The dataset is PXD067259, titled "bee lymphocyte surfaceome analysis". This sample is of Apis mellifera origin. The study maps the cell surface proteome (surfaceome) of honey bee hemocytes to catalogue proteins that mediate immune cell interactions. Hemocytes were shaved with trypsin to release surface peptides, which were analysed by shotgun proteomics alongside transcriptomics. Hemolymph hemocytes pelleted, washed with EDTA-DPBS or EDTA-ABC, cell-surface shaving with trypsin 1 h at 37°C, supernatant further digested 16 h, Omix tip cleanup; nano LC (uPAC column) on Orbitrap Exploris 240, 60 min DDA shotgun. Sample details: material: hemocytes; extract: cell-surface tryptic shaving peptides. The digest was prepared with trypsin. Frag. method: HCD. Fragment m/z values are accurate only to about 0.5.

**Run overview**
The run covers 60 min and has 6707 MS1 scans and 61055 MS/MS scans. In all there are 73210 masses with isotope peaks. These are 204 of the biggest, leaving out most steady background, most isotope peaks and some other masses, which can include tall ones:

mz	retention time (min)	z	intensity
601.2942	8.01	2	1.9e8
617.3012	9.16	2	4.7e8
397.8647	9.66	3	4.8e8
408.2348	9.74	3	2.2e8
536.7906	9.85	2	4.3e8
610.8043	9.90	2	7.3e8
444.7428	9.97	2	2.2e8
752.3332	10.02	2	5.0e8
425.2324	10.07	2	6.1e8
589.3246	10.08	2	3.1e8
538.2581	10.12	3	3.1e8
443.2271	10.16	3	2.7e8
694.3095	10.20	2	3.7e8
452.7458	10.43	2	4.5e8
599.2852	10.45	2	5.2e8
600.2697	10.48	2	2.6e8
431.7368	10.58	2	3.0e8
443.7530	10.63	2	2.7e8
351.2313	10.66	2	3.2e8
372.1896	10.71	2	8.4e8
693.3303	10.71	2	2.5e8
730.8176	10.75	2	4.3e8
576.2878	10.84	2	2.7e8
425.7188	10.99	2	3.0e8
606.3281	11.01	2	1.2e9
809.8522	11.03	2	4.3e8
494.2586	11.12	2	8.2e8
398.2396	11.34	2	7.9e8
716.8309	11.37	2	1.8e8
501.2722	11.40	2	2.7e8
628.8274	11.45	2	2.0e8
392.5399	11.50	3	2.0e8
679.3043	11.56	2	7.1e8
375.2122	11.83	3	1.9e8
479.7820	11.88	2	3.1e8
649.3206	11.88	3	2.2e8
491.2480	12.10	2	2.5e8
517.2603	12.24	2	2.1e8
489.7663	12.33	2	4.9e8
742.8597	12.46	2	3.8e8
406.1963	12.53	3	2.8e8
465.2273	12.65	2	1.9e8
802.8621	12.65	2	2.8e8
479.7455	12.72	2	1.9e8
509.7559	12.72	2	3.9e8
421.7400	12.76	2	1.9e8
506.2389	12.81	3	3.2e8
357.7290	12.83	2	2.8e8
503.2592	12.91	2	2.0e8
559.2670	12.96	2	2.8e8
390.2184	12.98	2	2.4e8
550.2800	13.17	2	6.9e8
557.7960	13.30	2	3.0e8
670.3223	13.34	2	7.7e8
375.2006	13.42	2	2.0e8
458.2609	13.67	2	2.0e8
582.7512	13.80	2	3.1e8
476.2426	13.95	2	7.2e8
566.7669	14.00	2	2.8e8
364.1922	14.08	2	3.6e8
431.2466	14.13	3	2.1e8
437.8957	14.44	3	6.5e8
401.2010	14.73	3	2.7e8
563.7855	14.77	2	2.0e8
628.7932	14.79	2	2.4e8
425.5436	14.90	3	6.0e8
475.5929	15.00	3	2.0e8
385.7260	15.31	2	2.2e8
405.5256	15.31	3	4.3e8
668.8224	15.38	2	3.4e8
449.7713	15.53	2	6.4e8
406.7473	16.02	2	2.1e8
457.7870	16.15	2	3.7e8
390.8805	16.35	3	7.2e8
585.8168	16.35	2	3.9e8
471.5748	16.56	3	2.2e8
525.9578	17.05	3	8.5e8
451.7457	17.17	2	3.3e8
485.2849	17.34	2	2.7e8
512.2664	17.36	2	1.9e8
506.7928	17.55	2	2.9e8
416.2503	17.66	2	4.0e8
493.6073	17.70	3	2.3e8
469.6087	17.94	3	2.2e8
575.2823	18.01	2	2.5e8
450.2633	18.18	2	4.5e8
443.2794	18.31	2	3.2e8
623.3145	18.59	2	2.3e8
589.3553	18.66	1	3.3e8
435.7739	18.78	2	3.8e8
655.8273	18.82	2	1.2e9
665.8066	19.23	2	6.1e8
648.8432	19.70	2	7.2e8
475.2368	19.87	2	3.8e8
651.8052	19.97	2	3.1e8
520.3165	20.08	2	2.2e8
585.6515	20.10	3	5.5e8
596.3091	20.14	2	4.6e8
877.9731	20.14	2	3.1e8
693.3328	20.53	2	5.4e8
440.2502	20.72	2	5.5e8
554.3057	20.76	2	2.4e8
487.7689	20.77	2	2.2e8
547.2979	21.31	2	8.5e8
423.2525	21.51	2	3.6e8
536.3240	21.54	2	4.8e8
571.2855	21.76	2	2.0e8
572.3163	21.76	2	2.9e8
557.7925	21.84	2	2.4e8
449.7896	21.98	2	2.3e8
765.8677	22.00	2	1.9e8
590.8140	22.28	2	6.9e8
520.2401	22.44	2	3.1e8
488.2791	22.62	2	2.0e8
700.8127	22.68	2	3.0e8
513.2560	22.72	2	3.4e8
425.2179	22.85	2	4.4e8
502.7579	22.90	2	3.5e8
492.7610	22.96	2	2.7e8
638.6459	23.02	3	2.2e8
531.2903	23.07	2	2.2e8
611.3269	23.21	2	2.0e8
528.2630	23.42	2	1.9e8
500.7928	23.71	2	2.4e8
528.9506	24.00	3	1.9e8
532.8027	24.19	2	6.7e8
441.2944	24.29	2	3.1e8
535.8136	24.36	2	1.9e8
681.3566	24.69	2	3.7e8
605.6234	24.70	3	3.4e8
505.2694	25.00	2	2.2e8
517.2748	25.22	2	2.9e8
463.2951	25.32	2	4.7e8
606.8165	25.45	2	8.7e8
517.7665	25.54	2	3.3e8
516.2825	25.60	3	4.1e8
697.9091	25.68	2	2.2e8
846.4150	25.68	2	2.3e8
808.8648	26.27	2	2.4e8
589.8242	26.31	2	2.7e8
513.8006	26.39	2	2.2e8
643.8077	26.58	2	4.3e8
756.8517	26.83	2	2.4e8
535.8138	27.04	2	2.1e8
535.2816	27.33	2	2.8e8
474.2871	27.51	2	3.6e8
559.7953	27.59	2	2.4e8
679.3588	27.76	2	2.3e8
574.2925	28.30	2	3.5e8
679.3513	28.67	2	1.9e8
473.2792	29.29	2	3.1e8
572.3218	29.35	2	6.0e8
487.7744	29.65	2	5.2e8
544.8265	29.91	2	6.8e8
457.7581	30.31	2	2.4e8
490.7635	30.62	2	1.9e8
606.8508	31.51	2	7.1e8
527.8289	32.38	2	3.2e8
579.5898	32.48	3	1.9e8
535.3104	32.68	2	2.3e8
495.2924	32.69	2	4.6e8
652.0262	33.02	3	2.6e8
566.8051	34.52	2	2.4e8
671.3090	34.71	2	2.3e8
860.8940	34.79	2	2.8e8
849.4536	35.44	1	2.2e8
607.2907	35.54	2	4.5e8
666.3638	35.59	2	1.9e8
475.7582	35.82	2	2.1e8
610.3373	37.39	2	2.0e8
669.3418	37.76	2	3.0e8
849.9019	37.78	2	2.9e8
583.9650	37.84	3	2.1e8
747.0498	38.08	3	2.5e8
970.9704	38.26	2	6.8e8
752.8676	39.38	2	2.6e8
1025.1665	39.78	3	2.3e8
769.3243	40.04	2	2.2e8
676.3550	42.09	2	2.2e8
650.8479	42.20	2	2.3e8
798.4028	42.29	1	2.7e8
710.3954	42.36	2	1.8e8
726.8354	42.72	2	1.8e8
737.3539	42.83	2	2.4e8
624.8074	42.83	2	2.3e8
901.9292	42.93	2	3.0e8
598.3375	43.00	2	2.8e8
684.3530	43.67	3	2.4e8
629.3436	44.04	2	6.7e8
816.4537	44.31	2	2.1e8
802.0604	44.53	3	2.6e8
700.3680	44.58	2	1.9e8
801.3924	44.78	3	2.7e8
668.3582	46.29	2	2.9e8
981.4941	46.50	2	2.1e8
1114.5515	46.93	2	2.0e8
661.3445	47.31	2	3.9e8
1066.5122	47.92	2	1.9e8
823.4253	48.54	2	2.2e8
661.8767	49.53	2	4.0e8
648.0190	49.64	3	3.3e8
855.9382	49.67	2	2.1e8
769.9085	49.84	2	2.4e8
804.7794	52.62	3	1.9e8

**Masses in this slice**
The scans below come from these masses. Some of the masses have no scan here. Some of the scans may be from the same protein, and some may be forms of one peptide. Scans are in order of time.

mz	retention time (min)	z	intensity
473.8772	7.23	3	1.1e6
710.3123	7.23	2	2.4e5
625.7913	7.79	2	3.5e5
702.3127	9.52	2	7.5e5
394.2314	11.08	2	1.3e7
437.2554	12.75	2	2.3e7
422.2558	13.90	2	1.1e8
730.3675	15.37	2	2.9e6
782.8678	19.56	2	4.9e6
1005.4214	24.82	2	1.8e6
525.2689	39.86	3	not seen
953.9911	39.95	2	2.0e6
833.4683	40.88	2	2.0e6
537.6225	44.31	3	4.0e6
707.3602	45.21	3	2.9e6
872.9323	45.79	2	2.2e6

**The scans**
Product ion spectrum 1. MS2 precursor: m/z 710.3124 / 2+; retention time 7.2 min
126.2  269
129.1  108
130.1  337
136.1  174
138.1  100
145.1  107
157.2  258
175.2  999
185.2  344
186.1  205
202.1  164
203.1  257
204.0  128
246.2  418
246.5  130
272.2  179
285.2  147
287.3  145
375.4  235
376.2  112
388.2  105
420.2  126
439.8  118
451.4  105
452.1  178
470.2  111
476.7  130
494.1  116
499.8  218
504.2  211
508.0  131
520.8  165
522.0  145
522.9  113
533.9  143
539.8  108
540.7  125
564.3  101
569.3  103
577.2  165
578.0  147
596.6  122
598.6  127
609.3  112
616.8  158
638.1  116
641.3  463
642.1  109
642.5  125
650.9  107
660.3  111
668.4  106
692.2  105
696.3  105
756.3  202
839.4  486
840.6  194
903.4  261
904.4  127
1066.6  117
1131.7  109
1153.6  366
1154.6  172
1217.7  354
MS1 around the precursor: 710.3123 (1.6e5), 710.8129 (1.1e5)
Interpretation: TTSGGIM[Oxidation]DHEEAR
Confidence in the match: 99%
From: 40S ribosomal protein S15Aa (551125, A0A7M7LK91)
Peak assignments: 157.2 = y1-H2O+ | 175.2 = y1+ or a2+ | 185.2 = b2-H2O+ | 203.1 = b2+ | 246.2 = y2+ | 272.2 = b3-H2O+ | 375.4 = y3+ | 504.2 = y4+ | 609.3 = y11++ | 641.3 = y5+ | 642.1 = y5+ 13C | 756.3 = y6+ | 903.4 = y7+ | 904.4 = y7+ 13C | 1217.7 = y11+

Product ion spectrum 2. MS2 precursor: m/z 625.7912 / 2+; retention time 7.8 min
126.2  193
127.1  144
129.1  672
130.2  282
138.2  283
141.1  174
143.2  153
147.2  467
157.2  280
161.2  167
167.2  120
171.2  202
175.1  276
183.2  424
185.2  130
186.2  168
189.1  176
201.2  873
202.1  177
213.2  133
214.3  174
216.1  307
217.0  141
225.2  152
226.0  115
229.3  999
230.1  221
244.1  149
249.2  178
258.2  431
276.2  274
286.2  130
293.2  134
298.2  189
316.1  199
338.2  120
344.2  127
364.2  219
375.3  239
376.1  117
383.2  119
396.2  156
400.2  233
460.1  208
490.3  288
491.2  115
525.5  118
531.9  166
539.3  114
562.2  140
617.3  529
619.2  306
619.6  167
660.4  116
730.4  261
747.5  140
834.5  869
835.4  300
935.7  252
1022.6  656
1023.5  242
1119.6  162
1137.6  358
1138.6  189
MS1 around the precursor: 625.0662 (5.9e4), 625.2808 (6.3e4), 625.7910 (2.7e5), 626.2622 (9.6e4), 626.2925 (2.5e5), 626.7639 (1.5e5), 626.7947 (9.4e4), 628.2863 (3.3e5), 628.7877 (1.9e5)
Interpretation: LDSTSQEDVEK
Confidence in the match: 99%
From: Poly [ADP-ribose] polymerase (LOC551860, A0A7M7RCH3)
Peak assignments: 129.1 = y1-H2O+ | 147.2 = y1+ | 201.2 = a2+ | 229.3 = b2+ | 258.2 = y2-H2O+ | 276.2 = y2+ | 298.2 = b3-H2O+ | 316.1 = b3+ | 375.3 = y3+ | 490.3 = y4+ | 491.2 = y4+ 13C | 619.2 = y5+ | 730.4 = y6-NH3+ | 747.5 = y6+ | 834.5 = y7+ | 835.4 = y7+ 13C | 935.7 = y8+ | 1022.6 = y9+ | 1023.5 = y9+ 13C | 1137.6 = y10+ | 1138.6 = y10+ 13C

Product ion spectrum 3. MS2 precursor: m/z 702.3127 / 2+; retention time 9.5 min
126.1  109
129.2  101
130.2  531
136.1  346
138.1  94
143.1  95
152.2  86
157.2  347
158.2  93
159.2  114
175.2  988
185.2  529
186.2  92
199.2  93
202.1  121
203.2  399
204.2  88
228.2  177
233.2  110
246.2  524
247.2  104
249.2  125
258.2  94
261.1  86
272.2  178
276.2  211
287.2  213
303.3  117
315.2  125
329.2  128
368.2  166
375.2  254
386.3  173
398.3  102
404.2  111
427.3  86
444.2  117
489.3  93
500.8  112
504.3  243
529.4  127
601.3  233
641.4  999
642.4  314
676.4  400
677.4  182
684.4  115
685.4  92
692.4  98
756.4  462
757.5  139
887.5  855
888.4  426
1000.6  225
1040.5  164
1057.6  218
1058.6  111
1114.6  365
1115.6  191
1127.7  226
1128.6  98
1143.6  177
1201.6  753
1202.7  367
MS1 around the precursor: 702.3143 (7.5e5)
Relative to scan 1, this peptide measures about 16.00 Da lighter. The peaks in common include scan 1's b2+, y2+, y3+, y4+, y5+ and y6+. Moved by the same mass, divided by the ion's charge: that scan's y7+ to 887.5, y11+ to 1201.6, y11++ to 601.3.
Interpretation: TTSGGIMDHEEAR
Confidence in the match: 99%
From: 40S ribosomal protein S15Aa (551125, A0A7M7LK91)
Peak assignments: 157.2 = y1-H2O+ | 175.2 = y1+ or a2+ | 185.2 = b2-H2O+ | 203.2 = b2+ | 228.2 = y2-H2O+ | 246.2 = y2+ | 272.2 = b3-H2O+ | 329.2 = b4-H2O+ | 375.2 = y3+ | 386.3 = b5-H2O+ | 404.2 = b5+ | 444.2 = y7++ | 489.3 = a6+ | 500.8 = y8++ | 504.3 = y4+ | 529.4 = y9++ | 601.3 = y11++ | 641.4 = y5+ | 642.4 = y5+ 13C | 756.4 = y6+ | 757.5 = y6+ 13C | 887.5 = y7+ | 888.4 = y7+ 13C | 1000.6 = y8+ | 1040.5 = y9-NH3+ | 1057.6 = y9+ | 1058.6 = y9+ 13C | 1114.6 = y10+ | 1115.6 = y10+ 13C | 1201.6 = y11+ | 1202.7 = y11+ 13C

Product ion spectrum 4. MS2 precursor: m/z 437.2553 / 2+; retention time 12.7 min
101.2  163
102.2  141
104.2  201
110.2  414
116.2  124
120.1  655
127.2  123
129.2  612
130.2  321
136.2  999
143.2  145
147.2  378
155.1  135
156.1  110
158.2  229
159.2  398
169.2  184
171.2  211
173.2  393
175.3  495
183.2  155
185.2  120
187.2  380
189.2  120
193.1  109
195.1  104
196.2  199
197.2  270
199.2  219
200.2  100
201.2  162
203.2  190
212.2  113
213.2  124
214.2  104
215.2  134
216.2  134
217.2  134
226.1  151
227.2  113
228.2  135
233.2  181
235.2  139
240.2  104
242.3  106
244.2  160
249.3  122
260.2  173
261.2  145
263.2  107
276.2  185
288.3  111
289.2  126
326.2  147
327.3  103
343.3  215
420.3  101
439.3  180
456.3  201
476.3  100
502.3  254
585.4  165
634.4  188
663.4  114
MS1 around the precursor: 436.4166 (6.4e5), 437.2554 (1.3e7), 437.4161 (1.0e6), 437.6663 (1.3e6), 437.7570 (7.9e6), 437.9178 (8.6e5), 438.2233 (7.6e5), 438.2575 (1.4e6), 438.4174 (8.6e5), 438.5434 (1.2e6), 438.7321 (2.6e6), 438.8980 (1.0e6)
Interpretation: no confident match

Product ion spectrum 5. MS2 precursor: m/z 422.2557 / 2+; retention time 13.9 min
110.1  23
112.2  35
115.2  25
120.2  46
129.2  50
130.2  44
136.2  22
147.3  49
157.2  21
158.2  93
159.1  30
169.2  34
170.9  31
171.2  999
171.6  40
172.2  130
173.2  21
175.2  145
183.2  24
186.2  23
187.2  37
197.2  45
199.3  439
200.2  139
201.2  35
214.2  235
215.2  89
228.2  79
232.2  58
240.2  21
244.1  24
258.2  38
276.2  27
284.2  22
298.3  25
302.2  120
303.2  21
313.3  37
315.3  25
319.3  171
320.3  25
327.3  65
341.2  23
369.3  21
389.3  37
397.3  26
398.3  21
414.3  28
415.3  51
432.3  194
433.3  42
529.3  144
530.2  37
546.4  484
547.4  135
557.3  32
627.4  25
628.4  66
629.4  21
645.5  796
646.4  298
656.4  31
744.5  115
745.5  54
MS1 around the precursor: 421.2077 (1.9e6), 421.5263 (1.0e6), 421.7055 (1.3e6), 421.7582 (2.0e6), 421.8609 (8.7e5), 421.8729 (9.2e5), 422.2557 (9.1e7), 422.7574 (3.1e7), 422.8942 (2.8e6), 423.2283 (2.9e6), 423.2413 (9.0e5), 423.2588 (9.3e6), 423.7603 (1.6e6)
Interpretation: VVVNLSGR
Confidence in the match: 99%
From: 40S ribosomal protein S15Aa (551125, A0A7M7LK91)
Peak assignments: 157.2 = y1-H2O+ | 158.2 = y1-NH3+ | 171.2 = a2+ | 175.2 = y1+ | 199.3 = b2+ | 214.2 = y2-H2O+ | 232.2 = y2+ | 298.3 = b3+ | 302.2 = y3-NH3+ | 319.3 = y3+ | 414.3 = y4-H2O+ | 415.3 = y4-NH3+ | 432.3 = y4+ | 433.3 = y4+ 13C | 529.3 = y5-NH3+ | 530.2 = y5-NH3+ 13C | 546.4 = y5+ | 547.4 = y5+ 13C | 627.4 = y6-H2O+ | 628.4 = y6-NH3+ | 629.4 = y6-NH3+ 13C | 645.5 = y6+ | 646.4 = y6+ 13C | 744.5 = y7+ | 745.5 = y7+ 13C

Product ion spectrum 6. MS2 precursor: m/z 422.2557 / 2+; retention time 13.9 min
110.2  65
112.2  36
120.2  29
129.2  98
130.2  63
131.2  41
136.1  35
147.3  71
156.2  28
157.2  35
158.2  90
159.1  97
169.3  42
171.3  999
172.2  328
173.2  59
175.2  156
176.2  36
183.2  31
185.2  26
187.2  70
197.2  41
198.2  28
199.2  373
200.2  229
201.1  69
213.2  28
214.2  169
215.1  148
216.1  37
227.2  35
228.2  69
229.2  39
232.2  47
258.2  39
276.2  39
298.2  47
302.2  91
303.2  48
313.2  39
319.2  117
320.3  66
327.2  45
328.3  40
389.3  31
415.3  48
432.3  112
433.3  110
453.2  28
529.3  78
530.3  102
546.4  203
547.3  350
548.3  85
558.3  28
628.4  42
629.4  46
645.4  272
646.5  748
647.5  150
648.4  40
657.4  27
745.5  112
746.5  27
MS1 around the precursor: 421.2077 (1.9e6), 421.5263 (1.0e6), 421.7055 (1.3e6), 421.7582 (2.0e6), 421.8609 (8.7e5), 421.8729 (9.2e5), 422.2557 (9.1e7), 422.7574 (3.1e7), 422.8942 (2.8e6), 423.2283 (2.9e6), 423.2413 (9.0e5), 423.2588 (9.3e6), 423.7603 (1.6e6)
Same precursor as scan 5 and at about the same time. The peaks in common include that scan's b2+, b3+, y1+, y2+, y3+, y4+, y5+ and y6+.
Interpretation: VVVNLSGR
Confidence in the match: 99%
From: 40S ribosomal protein S15Aa (551125, A0A7M7LK91)
Peak assignments: 157.2 = y1-H2O+ | 158.2 = y1-NH3+ | 171.3 = a2+ | 175.2 = y1+ | 199.2 = b2+ | 214.2 = y2-H2O+ | 232.2 = y2+ | 298.2 = b3+ | 302.2 = y3-NH3+ | 319.2 = y3+ | 415.3 = y4-NH3+ | 432.3 = y4+ | 529.3 = y5-NH3+ | 546.4 = y5+ | 628.4 = y6-NH3+ | 645.4 = y6+

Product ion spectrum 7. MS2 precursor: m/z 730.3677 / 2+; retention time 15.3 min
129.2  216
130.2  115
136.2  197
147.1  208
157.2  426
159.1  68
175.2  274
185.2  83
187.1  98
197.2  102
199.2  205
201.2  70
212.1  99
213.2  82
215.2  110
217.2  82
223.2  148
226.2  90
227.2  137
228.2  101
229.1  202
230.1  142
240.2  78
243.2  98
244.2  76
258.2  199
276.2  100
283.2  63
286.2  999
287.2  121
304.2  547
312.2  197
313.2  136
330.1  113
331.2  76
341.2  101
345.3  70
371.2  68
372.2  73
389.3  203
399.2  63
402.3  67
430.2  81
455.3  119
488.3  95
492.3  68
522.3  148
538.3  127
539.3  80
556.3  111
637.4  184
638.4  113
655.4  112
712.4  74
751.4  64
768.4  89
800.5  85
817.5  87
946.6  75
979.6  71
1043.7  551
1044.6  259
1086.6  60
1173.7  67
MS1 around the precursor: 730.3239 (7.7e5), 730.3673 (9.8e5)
Interpretation: SSEIPENNTVIEK
Confidence in the match: 99%
From: Nuclear valosin-containing protein-like (LOC409408, A0A7M7R3M6)
Peak assignments: 129.2 = y1-H2O+ | 147.1 = y1+ or a2+ | 157.2 = b2-H2O+ | 175.2 = b2+ | 258.2 = y2-H2O+ | 276.2 = y2+ or a3+ | 286.2 = b3-H2O+ | 304.2 = b3+ | 371.2 = y3-H2O+ | 372.2 = y3-NH3+ | 389.3 = y3+ | 399.2 = b4-H2O+ | 488.3 = y4+ | 522.3 = y9++ | 800.5 = y7-NH3+ | 817.5 = y7+ | 946.6 = y8+ | 1043.7 = y9+ | 1044.6 = y9+ 13C

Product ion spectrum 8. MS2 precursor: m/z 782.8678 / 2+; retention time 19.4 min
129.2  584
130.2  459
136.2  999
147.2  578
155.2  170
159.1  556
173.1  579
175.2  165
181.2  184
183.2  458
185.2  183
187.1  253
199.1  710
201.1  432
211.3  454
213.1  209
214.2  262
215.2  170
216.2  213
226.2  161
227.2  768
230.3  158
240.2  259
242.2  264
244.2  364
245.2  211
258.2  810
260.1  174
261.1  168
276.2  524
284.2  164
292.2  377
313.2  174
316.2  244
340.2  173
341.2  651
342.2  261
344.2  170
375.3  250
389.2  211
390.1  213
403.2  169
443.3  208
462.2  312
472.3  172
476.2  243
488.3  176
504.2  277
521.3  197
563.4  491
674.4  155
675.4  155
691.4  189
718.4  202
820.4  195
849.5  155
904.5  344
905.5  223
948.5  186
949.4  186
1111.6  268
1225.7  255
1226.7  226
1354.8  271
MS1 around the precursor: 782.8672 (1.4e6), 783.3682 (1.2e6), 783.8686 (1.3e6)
Interpretation: LPENYQEQTWEK
Confidence in the match: 99%
From: Cullin-4A (409279, A0A7M7TEW7)
Peak assignments: 129.2 = y1-H2O+ | 136.2 = imm. Y | 147.2 = y1+ | 159.1 = imm. W | 183.2 = a2+ | 211.3 = b2+ | 258.2 = y2-H2O+ | 276.2 = y2+ | 340.2 = b3+ | 462.2 = y3+ | 563.4 = y4+ | 674.4 = y5-NH3+ | 691.4 = y5+ | 820.4 = y6+ | 948.5 = y7+ | 1111.6 = y8+ | 1225.7 = y9+ | 1226.7 = y9+ 13C | 1354.8 = y10+

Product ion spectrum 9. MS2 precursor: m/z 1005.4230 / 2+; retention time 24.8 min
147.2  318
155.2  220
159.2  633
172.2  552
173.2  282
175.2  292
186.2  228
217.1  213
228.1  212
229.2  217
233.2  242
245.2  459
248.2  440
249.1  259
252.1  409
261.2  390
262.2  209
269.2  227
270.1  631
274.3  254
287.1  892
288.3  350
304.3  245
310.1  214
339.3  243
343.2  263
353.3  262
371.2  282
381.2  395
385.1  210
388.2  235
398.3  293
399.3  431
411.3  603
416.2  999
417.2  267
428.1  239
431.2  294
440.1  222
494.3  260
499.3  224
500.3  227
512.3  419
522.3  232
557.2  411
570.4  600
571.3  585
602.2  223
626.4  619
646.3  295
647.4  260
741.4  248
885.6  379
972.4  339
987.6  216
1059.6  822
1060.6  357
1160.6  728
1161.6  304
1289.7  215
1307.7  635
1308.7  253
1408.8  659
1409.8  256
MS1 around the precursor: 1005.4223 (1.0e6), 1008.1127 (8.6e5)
Interpretation: NGDEWTFTSSSGDNTYTK
Confidence in the match: 99%
From: FABP-like protein (FABP, A0A8U0WQA3)
Peak assignments: 147.2 = y1+ | 155.2 = b2-NH3+ | 159.2 = imm. W | 172.2 = b2+ | 248.2 = y2+ | 269.2 = b3-H2O+ | 270.1 = b3-NH3+ | 287.1 = b3+ | 388.2 = a4+ | 398.3 = b4-H2O+ | 399.3 = b4-NH3+ | 411.3 = y3+ | 416.2 = b4+ | 417.2 = b4+ 13C | 494.3 = y4-H2O+ | 512.3 = y4+ | 602.2 = b5+ | 626.4 = y5+ | 741.4 = y6+ | 885.6 = y8+ | 972.4 = y9+ | 1059.6 = y10+ | 1060.6 = y10+ 13C | 1160.6 = y11+ | 1161.6 = y11+ 13C | 1289.7 = y12-H2O+ | 1307.7 = y12+ | 1308.7 = y12+ 13C | 1408.8 = y13+ | 1409.8 = y13+ 13C

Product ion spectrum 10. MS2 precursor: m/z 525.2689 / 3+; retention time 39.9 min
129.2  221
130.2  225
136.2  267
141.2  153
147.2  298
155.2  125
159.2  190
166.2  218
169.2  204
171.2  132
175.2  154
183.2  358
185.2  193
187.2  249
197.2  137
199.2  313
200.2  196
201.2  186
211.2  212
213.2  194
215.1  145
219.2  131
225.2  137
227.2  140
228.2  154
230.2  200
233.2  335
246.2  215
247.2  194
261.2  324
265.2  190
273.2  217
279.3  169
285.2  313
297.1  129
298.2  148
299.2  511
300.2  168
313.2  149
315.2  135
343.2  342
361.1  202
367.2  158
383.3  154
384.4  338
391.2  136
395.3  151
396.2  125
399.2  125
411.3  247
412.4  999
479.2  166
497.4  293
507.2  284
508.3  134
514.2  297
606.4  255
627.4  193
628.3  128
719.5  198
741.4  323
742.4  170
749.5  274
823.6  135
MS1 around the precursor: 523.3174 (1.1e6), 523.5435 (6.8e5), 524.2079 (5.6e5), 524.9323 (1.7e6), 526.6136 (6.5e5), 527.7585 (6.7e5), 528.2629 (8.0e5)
Interpretation: FHGGDINILNDMVK isolated at M+1
Confidence in the match: 85%
From: Trifunctional enzyme subunit alpha, mitochondrial (410325, A0A7M7R7K7)
Peak assignments: 129.2 = y1-H2O+ | 130.2 = y1-NH3+ | 147.2 = y1+ | 228.2 = y2-H2O+ | 246.2 = y2+ | 285.2 = b2+ | 399.2 = b4+ | 514.2 = b5+ | 606.4 = y5+ | 627.4 = b6+ | 719.5 = y6+ | 741.4 = b7+ | 742.4 = b7+ 13C

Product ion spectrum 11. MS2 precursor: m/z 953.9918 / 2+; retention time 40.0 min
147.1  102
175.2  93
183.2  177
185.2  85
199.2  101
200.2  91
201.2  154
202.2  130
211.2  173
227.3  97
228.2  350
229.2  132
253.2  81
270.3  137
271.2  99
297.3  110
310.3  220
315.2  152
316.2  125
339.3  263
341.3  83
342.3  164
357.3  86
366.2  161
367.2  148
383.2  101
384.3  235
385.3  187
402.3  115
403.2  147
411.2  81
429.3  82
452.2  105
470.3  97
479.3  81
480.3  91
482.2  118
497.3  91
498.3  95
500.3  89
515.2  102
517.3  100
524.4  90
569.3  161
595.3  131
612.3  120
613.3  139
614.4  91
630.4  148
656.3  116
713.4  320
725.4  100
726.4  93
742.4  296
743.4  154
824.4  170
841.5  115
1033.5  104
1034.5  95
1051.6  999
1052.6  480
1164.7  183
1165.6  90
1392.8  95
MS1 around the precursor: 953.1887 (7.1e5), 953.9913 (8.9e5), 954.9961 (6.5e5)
Interpretation: LNSSIDIIPLQGSSGDYK
Confidence in the match: 99%
From: Nuclear valosin-containing protein-like (LOC409408, A0A7M7R3M6)
Peak assignments: 147.1 = y1+ | 211.2 = b2-NH3+ | 228.2 = b2+ | 297.3 = b3-H2O+ | 310.3 = y2+ | 315.2 = b3+ | 384.3 = b4-H2O+ | 402.3 = b4+ | 482.2 = y4+ | 497.3 = b5-H2O+ | 498.3 = b5-NH3+ | 515.2 = b5+ | 569.3 = y5+ | 612.3 = b6-H2O+ | 613.3 = b6-NH3+ | 630.4 = b6+ | 656.3 = y6+ | 713.4 = y7+ | 725.4 = b7-H2O+ | 824.4 = y8-NH3+ | 841.5 = y8+ | 1033.5 = y10-H2O+ | 1051.6 = y10+ | 1052.6 = y10+ 13C | 1164.7 = y11+ | 1165.6 = y11+ 13C | 1392.8 = y13+

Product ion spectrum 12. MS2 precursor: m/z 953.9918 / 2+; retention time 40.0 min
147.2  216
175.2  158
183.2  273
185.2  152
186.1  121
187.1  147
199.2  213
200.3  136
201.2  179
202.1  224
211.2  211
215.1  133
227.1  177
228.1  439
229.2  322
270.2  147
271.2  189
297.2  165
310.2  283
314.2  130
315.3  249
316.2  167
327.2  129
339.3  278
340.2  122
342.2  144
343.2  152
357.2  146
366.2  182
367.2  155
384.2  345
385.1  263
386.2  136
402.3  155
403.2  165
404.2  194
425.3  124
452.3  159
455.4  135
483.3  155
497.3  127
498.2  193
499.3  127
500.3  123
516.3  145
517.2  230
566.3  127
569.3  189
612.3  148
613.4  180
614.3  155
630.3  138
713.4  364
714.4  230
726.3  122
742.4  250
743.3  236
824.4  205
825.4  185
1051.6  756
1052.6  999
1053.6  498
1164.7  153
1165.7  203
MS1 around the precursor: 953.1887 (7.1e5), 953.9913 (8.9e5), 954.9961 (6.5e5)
The same precursor as scan 11 and at about the same time. Recurring here: scan 11's b4+, b6+, y1+, y2+, y5+, y7+, y10+ and y11+.
Interpretation: LNSSIDIIPLQGSSGDYK
Confidence in the match: 99%
From: Nuclear valosin-containing protein-like (LOC409408, A0A7M7R3M6)
Peak assignments: 147.2 = y1+ | 211.2 = b2-NH3+ | 228.1 = b2+ | 297.2 = b3-H2O+ | 310.2 = y2+ | 315.3 = b3+ | 384.2 = b4-H2O+ | 402.3 = b4+ | 425.3 = y3+ | 497.3 = b5-H2O+ | 498.2 = b5-NH3+ | 569.3 = y5+ | 612.3 = b6-H2O+ | 613.4 = b6-NH3+ | 630.3 = b6+ | 713.4 = y7+ | 726.3 = b7-NH3+ | 824.4 = y8-NH3+ | 1051.6 = y10+ | 1164.7 = y11+

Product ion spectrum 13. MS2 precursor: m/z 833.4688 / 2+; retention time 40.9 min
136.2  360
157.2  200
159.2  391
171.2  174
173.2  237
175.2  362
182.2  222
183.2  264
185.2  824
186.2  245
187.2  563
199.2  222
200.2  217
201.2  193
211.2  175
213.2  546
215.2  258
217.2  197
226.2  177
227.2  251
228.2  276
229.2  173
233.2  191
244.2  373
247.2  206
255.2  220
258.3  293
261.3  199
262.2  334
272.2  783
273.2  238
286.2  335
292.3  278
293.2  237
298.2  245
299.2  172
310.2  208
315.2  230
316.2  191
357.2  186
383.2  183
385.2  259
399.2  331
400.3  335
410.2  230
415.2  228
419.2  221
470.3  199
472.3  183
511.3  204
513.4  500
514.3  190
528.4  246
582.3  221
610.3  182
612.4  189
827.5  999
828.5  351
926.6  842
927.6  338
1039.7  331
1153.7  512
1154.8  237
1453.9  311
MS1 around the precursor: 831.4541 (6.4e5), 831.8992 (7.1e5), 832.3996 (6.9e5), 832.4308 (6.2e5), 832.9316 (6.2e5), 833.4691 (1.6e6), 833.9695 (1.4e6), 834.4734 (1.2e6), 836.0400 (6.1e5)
Interpretation: VLGDQNLVNTVLQPR
Confidence in the match: 99%
From: FABP-like protein (FABP, A0A8U0WQA3)
Peak assignments: 157.2 = y1-H2O+ | 175.2 = y1+ | 185.2 = a2+ | 213.2 = b2+ | 255.2 = y2-NH3+ | 272.2 = y2+ | 357.2 = a4+ | 383.2 = y3-NH3+ | 385.2 = b4+ | 400.3 = y3+ | 513.4 = y4+ | 514.3 = y4+ 13C | 610.3 = b6-NH3+ | 612.4 = y5+ | 827.5 = y7+ | 828.5 = y7+ 13C | 926.6 = y8+ | 927.6 = y8+ 13C | 1039.7 = y9+ | 1153.7 = y10+ | 1154.8 = y10+ 13C | 1453.9 = y13+

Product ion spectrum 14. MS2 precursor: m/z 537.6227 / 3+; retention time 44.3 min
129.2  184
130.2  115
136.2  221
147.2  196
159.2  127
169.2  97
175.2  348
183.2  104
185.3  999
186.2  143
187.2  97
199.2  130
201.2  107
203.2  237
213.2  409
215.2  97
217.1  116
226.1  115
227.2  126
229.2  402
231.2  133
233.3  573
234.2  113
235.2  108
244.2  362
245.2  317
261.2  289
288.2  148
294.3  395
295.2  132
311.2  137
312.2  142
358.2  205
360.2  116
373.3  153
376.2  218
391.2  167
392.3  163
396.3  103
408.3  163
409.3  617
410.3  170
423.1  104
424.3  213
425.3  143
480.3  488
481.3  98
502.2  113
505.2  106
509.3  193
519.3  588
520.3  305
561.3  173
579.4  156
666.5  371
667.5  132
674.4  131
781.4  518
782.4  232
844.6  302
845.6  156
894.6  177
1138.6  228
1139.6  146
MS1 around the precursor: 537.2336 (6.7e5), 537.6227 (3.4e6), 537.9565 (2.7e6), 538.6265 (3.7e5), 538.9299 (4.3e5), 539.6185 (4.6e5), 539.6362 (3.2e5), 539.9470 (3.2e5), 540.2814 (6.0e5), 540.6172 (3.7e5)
Interpretation: VIFLDEIDSVAPHR
Confidence in the match: 99%
From: Nuclear valosin-containing protein-like (LOC409408, A0A7M7R3M6)
Peak assignments: 175.2 = y1+ | 185.3 = a2+ | 213.2 = b2+ | 294.3 = y2-H2O+ | 312.2 = y2+ | 360.2 = b3+ | 391.2 = y7++ or y3-H2O+ | 409.3 = y3+ | 410.3 = y3+ 13C | 480.3 = y4+ | 481.3 = y4+ 13C | 579.4 = y5+ | 666.5 = y6+ | 667.5 = y6+ 13C | 781.4 = y7+ | 782.4 = y7+ 13C | 894.6 = y8+ | 1138.6 = y10+ | 1139.6 = y10+ 13C

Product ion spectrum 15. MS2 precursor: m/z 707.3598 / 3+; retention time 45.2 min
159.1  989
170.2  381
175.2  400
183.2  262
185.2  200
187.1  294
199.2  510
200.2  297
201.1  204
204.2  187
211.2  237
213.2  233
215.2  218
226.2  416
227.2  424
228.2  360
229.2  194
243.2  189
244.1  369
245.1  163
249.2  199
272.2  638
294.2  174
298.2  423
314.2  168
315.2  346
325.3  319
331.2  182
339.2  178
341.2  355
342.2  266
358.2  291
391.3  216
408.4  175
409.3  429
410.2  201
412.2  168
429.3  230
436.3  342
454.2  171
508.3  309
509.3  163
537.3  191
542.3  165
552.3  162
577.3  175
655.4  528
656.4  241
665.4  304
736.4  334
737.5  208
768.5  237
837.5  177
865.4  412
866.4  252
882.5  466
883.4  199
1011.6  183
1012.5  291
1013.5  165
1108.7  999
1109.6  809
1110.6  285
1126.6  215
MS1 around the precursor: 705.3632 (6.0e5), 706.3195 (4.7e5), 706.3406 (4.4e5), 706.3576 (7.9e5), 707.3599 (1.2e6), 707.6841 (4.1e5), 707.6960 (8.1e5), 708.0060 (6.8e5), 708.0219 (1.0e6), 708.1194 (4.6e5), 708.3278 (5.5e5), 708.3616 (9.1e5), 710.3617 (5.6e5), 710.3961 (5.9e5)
Interpretation: WQNLNENLPENLFVHPR
Confidence in the match: 99%
From: UDP-glucuronosyltransferase 2B19 (100577140, A0A7M7GAH4)
Peak assignments: 159.1 = imm. W | 175.2 = y1+ | 272.2 = y2+ | 315.2 = b2+ | 391.3 = y3-H2O+ | 409.3 = y3+ | 412.2 = b3-NH3+ | 429.3 = b3+ | 508.3 = y4+ | 542.3 = b4+ | 655.4 = y5+ | 768.5 = y6+ | 837.5 = y14-H2O++ | 882.5 = y7+ | 883.4 = y7+ 13C | 1011.6 = y8+ | 1012.5 = b8+ | 1013.5 = b8+ 13C | 1108.7 = y9+

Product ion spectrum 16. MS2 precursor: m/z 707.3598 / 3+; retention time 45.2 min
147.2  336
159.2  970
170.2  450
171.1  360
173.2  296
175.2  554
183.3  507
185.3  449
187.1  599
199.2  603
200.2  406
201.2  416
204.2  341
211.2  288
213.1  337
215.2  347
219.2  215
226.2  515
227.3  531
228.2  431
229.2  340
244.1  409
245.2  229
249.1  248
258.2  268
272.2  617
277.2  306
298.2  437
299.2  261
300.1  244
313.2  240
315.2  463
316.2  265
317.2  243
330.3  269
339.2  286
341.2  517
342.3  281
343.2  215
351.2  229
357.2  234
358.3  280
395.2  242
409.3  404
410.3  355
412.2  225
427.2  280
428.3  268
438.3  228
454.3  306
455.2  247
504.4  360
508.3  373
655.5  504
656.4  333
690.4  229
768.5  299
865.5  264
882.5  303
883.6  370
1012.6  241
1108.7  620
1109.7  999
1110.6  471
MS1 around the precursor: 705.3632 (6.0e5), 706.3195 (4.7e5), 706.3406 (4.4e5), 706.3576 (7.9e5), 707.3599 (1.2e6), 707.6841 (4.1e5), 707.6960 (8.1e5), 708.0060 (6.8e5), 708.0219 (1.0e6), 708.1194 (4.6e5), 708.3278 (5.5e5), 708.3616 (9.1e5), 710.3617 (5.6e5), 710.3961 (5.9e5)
The same precursor as scan 15 and at about the same time. The peaks in common include scan 15's y1+, y2+, y3+, y4+, y5+, y6+, y7+ and y9+.
Interpretation: WQNLNENLPENLFVHPR
Confidence in the match: 99%
From: UDP-glucuronosyltransferase 2B19 (100577140, A0A7M7GAH4)
Peak assignments: 159.2 = imm. W | 175.2 = y1+ | 272.2 = y2+ | 315.2 = b2+ | 409.3 = y3+ | 412.2 = b3-NH3+ | 508.3 = y4+ | 655.5 = y5+ | 768.5 = y6+ | 865.5 = y7-NH3+ | 882.5 = y7+ | 1012.6 = b8+ | 1108.7 = y9+

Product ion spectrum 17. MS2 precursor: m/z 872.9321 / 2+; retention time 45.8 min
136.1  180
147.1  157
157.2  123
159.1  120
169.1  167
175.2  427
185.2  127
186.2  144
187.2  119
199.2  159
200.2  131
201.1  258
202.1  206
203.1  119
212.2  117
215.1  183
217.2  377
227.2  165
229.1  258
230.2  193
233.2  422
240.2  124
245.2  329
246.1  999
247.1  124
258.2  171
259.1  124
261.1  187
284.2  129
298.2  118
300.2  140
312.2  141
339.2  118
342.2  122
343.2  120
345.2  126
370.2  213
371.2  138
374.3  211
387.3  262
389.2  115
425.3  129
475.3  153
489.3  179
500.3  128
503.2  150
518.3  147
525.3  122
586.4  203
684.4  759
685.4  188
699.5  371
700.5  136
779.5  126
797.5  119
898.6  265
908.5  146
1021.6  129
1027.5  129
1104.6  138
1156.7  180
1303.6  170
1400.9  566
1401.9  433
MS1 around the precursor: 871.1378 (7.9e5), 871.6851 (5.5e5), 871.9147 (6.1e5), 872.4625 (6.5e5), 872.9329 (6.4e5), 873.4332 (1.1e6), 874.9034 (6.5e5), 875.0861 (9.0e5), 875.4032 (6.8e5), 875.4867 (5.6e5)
Interpretation: MNVPFEETLPSLPDR
Confidence in the match: 99%
From: FABP-like protein (FABP, A0A8U0WQA3)
Peak assignments: 157.2 = y1-H2O+ | 175.2 = y1+ | 229.1 = b2-NH3+ | 246.1 = b2+ | 345.2 = b3+ | 370.2 = y3-NH3+ | 387.3 = y3+ | 425.3 = b4-NH3+ | 500.3 = y4+ | 684.4 = y6+ | 685.4 = y6+ 13C | 779.5 = y7-H2O+ | 797.5 = y7+ | 898.6 = y8+ | 1027.5 = y9+ | 1156.7 = y10+ | 1303.6 = y11+ | 1400.9 = y12+ | 1401.9 = y12+ 13C

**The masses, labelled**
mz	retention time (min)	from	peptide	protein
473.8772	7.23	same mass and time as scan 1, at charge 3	TTSGGIM[Oxidation]DHEEAR	40S ribosomal protein S15Aa (A0A7M7LK91)
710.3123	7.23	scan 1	TTSGGIM[Oxidation]DHEEAR	40S ribosomal protein S15Aa (A0A7M7LK91)
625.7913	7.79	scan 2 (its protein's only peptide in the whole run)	LDSTSQEDVEK	Poly [ADP-ribose] polymerase (A0A7M7RCH3) (rests on one peptide)
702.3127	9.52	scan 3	TTSGGIMDHEEAR	40S ribosomal protein S15Aa (A0A7M7LK91)
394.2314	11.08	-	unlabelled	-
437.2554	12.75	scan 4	unlabelled	-
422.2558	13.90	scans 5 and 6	VVVNLSGR	40S ribosomal protein S15Aa (A0A7M7LK91)
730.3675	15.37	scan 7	SSEIPENNTVIEK	Nuclear valosin-containing protein-like (A0A7M7R3M6)
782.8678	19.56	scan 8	LPENYQEQTWEK	Cullin-4A (A0A7M7TEW7)
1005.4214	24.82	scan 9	NGDEWTFTSSSGDNTYTK	FABP
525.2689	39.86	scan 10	FHGGDINILNDMVK isolated at M+1	Trifunctional enzyme subunit alpha, mitochondrial (A0A7M7R7K7)
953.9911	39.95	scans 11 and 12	LNSSIDIIPLQGSSGDYK	Nuclear valosin-containing protein-like (A0A7M7R3M6)
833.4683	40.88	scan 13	VLGDQNLVNTVLQPR	FABP
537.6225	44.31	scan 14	VIFLDEIDSVAPHR	Nuclear valosin-containing protein-like (A0A7M7R3M6)
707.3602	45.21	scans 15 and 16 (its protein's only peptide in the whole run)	WQNLNENLPENLFVHPR	UDP-glucuronosyltransferase 2B19 (A0A7M7GAH4) (rests on one peptide)
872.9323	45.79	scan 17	MNVPFEETLPSLPDR	FABP

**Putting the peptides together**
- Scans 1, 3, 5 and 6: 2 peptides of 40S ribosomal protein S15Aa (551125, A0A7M7LK91). These scans cover residues 61-68 and 105-117 of its 130 residues.
- Scans 7, 11, 12 and 14: 3 peptides of Nuclear valosin-containing protein-like (LOC409408, A0A7M7R3M6). These scans cover residues 7-24, 385-398 and 526-538 of its 939 residues.
- Scans 9, 13 and 17: 3 peptides of FABP-like protein (FABP, A0A8U0WQA3). These scans cover residues 22-36, 44-61 and 65-79 of its 135 residues.